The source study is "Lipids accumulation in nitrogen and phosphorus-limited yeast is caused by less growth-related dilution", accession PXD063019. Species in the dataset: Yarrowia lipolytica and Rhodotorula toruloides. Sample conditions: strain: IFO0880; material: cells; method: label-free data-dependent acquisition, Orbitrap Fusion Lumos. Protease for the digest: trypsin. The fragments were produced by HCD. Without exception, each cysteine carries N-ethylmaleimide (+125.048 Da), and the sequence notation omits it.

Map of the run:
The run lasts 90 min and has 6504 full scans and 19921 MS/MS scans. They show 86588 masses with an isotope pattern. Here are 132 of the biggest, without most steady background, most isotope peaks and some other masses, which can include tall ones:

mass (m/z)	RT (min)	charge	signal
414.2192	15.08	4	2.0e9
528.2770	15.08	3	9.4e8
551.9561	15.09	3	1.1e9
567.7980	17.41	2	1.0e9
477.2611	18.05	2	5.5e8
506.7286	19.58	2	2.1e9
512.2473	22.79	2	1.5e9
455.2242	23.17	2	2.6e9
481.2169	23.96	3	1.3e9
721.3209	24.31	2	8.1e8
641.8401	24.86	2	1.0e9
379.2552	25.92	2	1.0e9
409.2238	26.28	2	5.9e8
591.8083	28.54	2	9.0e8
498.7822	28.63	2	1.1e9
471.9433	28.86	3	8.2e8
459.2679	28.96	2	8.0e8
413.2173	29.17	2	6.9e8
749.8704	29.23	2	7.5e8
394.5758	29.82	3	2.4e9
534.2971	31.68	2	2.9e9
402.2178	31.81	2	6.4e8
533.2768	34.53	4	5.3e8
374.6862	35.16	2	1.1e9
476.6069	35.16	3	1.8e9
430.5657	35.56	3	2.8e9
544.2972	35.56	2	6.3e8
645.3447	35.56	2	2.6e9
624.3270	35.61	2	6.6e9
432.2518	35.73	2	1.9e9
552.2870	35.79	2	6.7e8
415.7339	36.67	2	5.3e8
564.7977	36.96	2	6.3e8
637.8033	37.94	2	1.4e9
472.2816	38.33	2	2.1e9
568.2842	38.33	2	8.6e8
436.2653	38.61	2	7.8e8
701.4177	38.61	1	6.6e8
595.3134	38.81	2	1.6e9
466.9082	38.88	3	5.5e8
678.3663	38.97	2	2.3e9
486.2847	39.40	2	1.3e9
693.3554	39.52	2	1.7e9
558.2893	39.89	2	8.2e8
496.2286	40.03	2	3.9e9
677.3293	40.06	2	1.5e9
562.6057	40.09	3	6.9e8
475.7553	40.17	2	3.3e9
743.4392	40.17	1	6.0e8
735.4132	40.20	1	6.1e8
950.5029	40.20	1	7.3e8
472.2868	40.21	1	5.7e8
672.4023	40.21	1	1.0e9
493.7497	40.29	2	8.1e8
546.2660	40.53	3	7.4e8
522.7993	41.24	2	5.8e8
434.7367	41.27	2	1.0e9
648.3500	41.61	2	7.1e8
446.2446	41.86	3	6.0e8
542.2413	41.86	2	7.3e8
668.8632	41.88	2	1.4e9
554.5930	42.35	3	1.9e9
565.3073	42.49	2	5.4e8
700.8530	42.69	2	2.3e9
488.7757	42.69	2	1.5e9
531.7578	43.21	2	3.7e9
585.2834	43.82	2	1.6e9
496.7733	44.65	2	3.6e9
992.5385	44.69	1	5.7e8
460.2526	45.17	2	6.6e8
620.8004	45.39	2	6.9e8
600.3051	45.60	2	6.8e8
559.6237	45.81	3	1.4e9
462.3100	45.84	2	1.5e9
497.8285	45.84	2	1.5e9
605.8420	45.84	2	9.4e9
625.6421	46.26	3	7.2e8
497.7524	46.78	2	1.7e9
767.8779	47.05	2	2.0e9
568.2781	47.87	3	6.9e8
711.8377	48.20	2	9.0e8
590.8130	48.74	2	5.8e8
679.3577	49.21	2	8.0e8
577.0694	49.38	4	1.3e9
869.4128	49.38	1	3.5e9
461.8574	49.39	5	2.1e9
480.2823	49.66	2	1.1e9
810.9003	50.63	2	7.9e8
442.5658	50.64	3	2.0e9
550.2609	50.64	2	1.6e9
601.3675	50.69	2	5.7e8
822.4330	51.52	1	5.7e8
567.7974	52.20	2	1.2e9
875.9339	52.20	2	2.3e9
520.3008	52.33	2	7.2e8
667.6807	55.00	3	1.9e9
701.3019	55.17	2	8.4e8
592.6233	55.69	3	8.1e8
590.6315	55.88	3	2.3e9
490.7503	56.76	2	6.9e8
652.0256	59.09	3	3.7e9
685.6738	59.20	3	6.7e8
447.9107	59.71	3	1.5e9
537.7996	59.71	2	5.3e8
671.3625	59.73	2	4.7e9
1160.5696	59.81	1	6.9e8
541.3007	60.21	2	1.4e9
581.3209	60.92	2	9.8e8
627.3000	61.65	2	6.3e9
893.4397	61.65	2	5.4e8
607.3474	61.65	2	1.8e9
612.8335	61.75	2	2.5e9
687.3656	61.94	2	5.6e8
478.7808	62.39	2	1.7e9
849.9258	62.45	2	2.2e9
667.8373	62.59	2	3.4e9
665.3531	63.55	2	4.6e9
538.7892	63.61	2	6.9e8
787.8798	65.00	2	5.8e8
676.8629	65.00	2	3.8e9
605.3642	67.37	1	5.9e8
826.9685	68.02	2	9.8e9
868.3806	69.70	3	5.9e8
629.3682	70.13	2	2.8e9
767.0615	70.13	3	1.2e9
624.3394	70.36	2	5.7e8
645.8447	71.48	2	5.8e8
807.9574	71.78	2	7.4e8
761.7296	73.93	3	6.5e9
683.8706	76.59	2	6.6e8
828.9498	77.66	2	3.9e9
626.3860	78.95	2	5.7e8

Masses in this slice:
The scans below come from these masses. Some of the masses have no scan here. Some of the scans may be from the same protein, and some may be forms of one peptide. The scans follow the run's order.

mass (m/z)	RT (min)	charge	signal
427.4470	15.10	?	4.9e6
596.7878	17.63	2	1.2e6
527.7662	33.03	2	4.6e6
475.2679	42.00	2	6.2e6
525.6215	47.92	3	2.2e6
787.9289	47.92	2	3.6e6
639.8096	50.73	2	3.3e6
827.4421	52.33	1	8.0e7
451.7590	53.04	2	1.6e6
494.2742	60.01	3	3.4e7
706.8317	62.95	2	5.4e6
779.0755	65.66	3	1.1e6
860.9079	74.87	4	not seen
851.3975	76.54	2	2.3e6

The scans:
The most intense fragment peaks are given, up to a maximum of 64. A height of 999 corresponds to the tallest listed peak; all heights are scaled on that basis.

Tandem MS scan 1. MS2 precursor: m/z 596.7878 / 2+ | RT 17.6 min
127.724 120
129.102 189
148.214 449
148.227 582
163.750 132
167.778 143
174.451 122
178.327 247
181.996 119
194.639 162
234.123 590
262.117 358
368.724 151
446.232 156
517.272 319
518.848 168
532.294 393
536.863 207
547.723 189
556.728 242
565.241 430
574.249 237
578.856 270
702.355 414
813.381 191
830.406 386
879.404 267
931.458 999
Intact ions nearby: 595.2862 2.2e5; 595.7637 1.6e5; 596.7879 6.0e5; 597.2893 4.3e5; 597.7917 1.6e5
Sequences that fit:
- NFTQNAANGGAK (90%)
From: dihydroxy-acid dehydratase (AAT19DRAFT_14626, A0A2T0A8E1)
Identified fragments:
446.232 y5
517.272 y6
702.355 y8
830.406 y9
931.458 y10
262.117 b2
129.102 y1-H2O
813.381 y9-NH3
234.123 a2

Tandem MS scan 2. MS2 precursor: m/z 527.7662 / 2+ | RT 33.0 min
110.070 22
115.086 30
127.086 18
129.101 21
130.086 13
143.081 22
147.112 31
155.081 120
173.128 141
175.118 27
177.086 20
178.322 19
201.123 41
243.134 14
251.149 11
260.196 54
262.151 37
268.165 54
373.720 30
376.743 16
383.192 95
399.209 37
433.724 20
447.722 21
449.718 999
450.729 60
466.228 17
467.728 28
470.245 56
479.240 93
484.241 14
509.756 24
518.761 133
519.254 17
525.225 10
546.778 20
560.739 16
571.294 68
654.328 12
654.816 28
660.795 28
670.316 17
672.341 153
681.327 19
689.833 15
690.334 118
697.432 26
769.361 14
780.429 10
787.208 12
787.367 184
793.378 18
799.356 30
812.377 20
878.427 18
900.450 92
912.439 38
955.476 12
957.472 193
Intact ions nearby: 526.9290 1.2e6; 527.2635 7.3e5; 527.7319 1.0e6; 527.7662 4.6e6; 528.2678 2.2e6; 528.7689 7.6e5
Sequences that fit:
- ATLDAHSPSR (50%)
From: Quinon protein alcohol dehydrogenase-like superfamily (B0I71DRAFT_131915, A0A1D8NBP5, Yarrowia lipolytica), if the peptide is right
Identified fragments:
175.118 y1
262.151 y2
654.328 y6
769.361 y7
793.378 b8
155.081 b2-H2O
268.165 b3-H2O
383.192 b4-H2O
518.761 parent-H2O^2+
519.254 parent-NH3^2+
110.070 Imm-H

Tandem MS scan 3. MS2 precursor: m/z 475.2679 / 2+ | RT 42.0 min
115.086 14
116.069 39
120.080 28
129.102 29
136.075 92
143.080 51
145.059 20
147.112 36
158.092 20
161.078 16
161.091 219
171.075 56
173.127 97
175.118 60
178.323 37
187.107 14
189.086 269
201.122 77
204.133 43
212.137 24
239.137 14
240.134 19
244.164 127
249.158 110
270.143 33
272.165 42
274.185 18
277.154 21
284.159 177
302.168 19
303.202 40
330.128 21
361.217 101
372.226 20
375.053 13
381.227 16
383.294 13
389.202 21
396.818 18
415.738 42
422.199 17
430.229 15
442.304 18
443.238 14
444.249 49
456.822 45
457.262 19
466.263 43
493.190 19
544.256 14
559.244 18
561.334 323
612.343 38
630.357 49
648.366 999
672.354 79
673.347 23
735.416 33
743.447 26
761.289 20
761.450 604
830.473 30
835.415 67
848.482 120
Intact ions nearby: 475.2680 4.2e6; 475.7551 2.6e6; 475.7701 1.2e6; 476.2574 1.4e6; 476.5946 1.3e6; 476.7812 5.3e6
Sequences that fit:
- TSLSSLSVR (99%)
From: ATP-dependent RNA helicase (FGENESH: predicted gene_7.208, A0A0K3CH85)
Identified fragments:
175.118 y1
274.185 y2
361.217 y3
561.334 y5
648.366 y6
761.450 y7
381.227 y7^2+
848.482 y8
189.086 b2
302.168 b3
389.202 b4
158.092 y1-NH3
272.165 y5-H2O^2+
630.357 y6-H2O
743.447 y7-H2O
372.226 y7-H2O^2+
830.473 y8-H2O
415.738 y8-H2O^2+
171.075 b2-H2O
284.159 b3-H2O
161.091 a2
466.263 parent-H2O^2+
173.127 int(SL-CO)
187.107 int(SV)
201.122 int(SL)

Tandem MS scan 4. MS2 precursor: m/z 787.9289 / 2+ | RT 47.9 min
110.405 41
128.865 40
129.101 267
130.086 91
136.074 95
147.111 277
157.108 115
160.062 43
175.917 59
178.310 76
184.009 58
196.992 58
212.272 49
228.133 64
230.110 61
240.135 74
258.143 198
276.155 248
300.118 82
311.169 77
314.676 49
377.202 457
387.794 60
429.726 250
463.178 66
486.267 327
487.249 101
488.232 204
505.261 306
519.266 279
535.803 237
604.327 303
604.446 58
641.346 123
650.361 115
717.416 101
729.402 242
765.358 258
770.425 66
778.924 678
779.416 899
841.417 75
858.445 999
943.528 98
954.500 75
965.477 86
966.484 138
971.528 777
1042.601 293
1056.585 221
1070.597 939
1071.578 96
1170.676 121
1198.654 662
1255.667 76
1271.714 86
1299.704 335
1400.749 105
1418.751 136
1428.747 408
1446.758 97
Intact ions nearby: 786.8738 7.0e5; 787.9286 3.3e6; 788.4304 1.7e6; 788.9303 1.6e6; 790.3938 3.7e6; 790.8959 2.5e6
Sequences that fit:
- RQYAPIEIVQTEK (99%)
From: Histone-lysine N-methyltransferase, H3 lysine-36 specific (AAT19DRAFT_10568, A0A2S9ZZ29)
Identified fragments:
147.111 y1
276.155 y2
377.202 y3
505.261 y4
604.327 y5
717.416 y6
1056.585 y9
1418.751 y12
519.266 b4
729.402 b6
858.445 b7
429.726 b7^2+
971.528 b8
486.267 b8^2+
1070.597 b9
535.803 b9^2+
1198.654 b10
1299.704 b11
650.361 b11^2+
1428.747 b12
129.101 y1-H2O
130.086 y1-NH3
258.143 y2-H2O
487.249 y4-H2O
488.232 y4-NH3
1400.749 y12-H2O
841.417 b7-NH3
954.500 b8-NH3
641.346 b11-H2O^2+
943.528 a8
1042.601 a9
1271.714 a11
778.924 parent-H2O^2+
779.416 parent-NH3^2+
228.133 int(VQ)
136.074 Imm-Y

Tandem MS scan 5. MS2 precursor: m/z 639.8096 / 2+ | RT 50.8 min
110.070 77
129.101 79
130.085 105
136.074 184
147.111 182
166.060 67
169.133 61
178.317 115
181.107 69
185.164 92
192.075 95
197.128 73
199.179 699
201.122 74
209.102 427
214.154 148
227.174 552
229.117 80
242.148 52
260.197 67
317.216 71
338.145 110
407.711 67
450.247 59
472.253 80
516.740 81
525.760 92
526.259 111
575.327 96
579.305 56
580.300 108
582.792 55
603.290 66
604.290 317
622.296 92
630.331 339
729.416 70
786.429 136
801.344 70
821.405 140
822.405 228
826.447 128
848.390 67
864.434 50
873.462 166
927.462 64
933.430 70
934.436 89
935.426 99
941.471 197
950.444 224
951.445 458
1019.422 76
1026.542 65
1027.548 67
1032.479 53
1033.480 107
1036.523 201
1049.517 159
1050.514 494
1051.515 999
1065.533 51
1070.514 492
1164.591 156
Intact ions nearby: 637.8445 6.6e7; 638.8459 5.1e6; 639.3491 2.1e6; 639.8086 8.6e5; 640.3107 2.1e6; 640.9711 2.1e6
Sequences that fit:
- AHEDCPALGLK (98%)
From: dihydroxy-acid dehydratase (AAT19DRAFT_14626, A0A2T0A8E1)
Identified fragments:
147.111 y1
260.197 y2
317.216 y3
826.447 y7
941.471 y8
1070.514 y9
604.290 y10^2+
209.102 b2
338.145 b3
1019.422 b9
129.101 y1-H2O
130.085 y1-NH3
181.107 a2
242.148 int(ALG)
110.070 Imm-H

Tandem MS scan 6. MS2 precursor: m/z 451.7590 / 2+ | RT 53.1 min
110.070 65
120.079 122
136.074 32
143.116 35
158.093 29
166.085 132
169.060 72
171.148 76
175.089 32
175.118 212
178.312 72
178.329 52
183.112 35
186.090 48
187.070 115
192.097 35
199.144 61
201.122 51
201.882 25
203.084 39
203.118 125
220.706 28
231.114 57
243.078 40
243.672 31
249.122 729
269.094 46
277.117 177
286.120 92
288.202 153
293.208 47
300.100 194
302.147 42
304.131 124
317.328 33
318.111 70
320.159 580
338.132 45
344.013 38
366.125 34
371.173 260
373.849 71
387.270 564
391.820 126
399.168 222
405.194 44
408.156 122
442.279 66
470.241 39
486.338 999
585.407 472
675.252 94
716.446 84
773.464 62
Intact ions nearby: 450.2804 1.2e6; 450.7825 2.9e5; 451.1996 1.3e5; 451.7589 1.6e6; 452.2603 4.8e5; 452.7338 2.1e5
Sequences that fit:
- EGMVVVLR (99%)
From: dihydroxy-acid dehydratase (AAT19DRAFT_14626, A0A2T0A8E1)
Identified fragments:
175.118 y1
288.202 y2
387.270 y3
486.338 y4
243.672 y4^2+
585.407 y5
293.208 y5^2+
716.446 y6
773.464 y7
187.070 b2
318.111 b3
158.093 y1-NH3
169.060 b2-H2O
300.100 b3-H2O
399.168 b4-H2O
171.148 int(VV-CO)
199.144 int(VV)
231.114 int(MV)

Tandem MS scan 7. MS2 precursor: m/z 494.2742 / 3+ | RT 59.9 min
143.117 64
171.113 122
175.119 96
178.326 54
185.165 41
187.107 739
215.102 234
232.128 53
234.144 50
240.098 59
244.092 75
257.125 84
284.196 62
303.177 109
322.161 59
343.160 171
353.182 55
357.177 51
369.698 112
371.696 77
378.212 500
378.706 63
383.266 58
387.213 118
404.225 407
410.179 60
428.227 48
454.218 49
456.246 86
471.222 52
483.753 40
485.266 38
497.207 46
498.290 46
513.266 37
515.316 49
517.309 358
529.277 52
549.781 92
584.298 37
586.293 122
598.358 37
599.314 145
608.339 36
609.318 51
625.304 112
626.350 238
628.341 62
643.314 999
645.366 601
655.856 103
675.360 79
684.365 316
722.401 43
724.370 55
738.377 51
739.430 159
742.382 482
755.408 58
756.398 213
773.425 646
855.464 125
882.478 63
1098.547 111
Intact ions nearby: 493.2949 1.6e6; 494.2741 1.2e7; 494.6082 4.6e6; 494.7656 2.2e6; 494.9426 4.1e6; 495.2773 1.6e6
Sequences that fit:
- IGLVDQLVGGTGHSK (99%)
From: ATP-dependent RNA helicase (FGENESH: predicted gene_7.208, A0A0K3CH85)
Identified fragments:
234.144 y2
428.227 y4
529.277 y5
586.293 y6
643.314 y7
322.161 y7^2+
742.382 y8
371.696 y8^2+
855.464 y9
1098.547 y11
549.781 y11^2+
599.314 y12^2+
655.856 y13^2+
684.365 y14^2+
171.113 b2
284.196 b3
383.266 b4
498.290 b5
626.350 b6
739.430 b7
625.304 y7-H2O
724.370 y8-H2O
483.753 y10-NH3^2+
675.360 y14-H2O^2+
608.339 b6-H2O
609.318 b6-NH3
722.401 b7-NH3
143.117 a2
598.358 a6
187.107 int(VD-CO)
215.102 int(VD)
244.092 int(DQ)
343.160 int(VDQ)
357.177 int(DQL)
456.246 int(LVDQ)

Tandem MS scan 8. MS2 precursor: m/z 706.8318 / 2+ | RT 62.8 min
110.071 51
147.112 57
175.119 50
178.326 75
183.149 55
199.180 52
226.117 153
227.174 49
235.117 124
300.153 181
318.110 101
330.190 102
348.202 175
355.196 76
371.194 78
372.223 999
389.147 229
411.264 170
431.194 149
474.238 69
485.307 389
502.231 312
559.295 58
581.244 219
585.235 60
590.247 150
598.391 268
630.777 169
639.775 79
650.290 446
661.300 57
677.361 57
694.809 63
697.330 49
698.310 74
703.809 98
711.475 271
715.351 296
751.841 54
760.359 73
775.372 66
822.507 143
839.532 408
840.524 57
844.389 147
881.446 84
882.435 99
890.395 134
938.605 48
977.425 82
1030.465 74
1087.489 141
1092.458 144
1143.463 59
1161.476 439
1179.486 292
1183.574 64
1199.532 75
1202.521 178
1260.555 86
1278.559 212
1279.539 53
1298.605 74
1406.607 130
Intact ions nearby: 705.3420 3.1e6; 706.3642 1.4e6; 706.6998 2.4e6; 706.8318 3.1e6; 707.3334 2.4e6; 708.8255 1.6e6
Sequences that fit:
- LPDGWEPQWER (99%)
From: Histone-lysine N-methyltransferase, H3 lysine-36 specific (AAT19DRAFT_10568, A0A2S9ZZ29)
Identified fragments:
175.119 y1
715.351 y5
844.389 y6
1030.465 y7
1087.489 y8
1202.521 y9
650.290 y10^2+
698.310 b6
697.330 y5-H2O
1092.458 b9-NH3
183.149 a2

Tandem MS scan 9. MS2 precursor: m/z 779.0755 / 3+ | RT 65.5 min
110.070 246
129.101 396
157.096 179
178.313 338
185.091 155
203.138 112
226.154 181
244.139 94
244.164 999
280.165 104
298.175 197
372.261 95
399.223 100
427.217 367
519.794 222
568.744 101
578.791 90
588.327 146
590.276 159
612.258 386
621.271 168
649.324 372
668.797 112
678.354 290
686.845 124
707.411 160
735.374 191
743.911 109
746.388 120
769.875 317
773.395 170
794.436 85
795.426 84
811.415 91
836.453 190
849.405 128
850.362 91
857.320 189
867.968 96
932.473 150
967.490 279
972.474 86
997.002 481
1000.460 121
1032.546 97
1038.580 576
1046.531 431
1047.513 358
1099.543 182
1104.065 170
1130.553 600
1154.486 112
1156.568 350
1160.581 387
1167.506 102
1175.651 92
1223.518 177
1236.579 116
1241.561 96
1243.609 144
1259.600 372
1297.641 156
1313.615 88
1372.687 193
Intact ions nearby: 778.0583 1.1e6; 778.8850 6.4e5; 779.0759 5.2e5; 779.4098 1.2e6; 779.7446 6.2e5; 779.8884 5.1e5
Sequences that fit:
- KLDEDFTPTLHPVQLEEVPK (99%)
From: Histone-lysine N-methyltransferase, H3 lysine-36 specific (AAT19DRAFT_10568, A0A2S9ZZ29)
Identified fragments:
244.164 y2
1038.580 y9
519.794 y9^2+
1175.651 y10
588.327 y10^2+
743.911 y13^2+
794.436 y14^2+
1104.065 y19^2+
849.405 b7
1047.513 b9
1160.581 b10
1297.641 b11
649.324 b11^2+
811.415 b14^2+
867.968 b15^2+
932.473 b16^2+
997.002 b17^2+
1046.531 b18^2+
129.101 y1-H2O
226.154 y2-H2O
773.395 parent-NH3^3+
110.070 Imm-H

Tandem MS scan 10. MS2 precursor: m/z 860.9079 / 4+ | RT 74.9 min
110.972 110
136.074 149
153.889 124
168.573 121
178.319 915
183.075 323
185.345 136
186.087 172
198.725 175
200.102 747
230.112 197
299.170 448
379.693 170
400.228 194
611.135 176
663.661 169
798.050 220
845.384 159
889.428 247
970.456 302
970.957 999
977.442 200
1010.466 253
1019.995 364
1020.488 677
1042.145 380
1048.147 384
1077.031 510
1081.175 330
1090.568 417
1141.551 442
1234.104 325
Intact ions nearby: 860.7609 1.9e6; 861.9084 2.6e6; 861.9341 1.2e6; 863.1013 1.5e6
Sequences that fit: no reliable match

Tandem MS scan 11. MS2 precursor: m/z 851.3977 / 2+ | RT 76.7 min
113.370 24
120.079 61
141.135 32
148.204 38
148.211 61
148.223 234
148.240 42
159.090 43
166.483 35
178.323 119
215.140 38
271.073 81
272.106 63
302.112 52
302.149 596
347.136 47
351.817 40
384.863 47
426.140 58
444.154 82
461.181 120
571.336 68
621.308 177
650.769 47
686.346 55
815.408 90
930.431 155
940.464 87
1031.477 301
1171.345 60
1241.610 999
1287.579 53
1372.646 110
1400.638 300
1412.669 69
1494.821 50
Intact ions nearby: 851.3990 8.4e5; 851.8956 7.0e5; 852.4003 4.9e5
Sequences that fit:
- MSAGNPLTDEDRIPW (99%)
From: gluconokinase (RHTO0S_04e00210g, A0A061AUM4)
Identified fragments:
302.149 y2
571.336 y4
815.408 y6
930.431 y7
1031.477 y8
1241.610 y10
621.308 y10^2+
1412.669 y12
347.136 b4
461.181 b5
1287.579 b12
1400.638 b13
272.106 b3-H2O
444.154 b5-NH3
1372.646 a13
215.140 int(LT)
159.090 Imm-W

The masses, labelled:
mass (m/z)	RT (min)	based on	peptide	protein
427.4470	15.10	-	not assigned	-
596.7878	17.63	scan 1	NFTQNAANGGAK	dihydroxy-acid dehydratase (A0A2T0A8E1)
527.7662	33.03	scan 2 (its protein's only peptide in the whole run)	ATLDAHSPSR (uncertain)	Quinon protein alcohol dehydrogenase-like superfamily (A0A1D8NBP5), if the peptide is right (rests on one peptide)
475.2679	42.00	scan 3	TSLSSLSVR	ATP-dependent RNA helicase (A0A0K3CH85)
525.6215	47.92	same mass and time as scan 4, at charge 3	RQYAPIEIVQTEK	Histone-lysine N-methyltransferase, H3 lysine-36 specific (A0A2S9ZZ29)
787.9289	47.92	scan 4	RQYAPIEIVQTEK	Histone-lysine N-methyltransferase, H3 lysine-36 specific (A0A2S9ZZ29)
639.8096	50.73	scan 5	AHEDCPALGLK	dihydroxy-acid dehydratase (A0A2T0A8E1)
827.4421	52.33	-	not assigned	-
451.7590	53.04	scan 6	EGMVVVLR	dihydroxy-acid dehydratase (A0A2T0A8E1)
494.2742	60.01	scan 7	IGLVDQLVGGTGHSK	ATP-dependent RNA helicase (A0A0K3CH85)
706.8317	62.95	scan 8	LPDGWEPQWER	Histone-lysine N-methyltransferase, H3 lysine-36 specific (A0A2S9ZZ29)
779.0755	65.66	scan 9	KLDEDFTPTLHPVQLEEVPK	Histone-lysine N-methyltransferase, H3 lysine-36 specific (A0A2S9ZZ29)
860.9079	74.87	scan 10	not assigned	-
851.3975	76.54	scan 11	MSAGNPLTDEDRIPW	gluconokinase (A0A061AUM4)

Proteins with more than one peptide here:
- Scans 1, 5 and 6: 3 peptides of dihydroxy-acid dehydratase (AAT19DRAFT_14626, A0A2T0A8E1). These scans cover residues 26-37, 171-181 and 456-463 of its 585 residues.
- Scans 3 and 7: 2 peptides of ATP-dependent RNA helicase (FGENESH: predicted gene_7.208, A0A0K3CH85). These scans cover residues 349-357 and 819-833 of its 871 residues.
- Scans 4, 8 and 9: 3 peptides of Histone-lysine N-methyltransferase, H3 lysine-36 specific (AAT19DRAFT_10568, A0A2S9ZZ29). These scans cover residues 356-368, 538-557 and 737-747 of its 985 residues.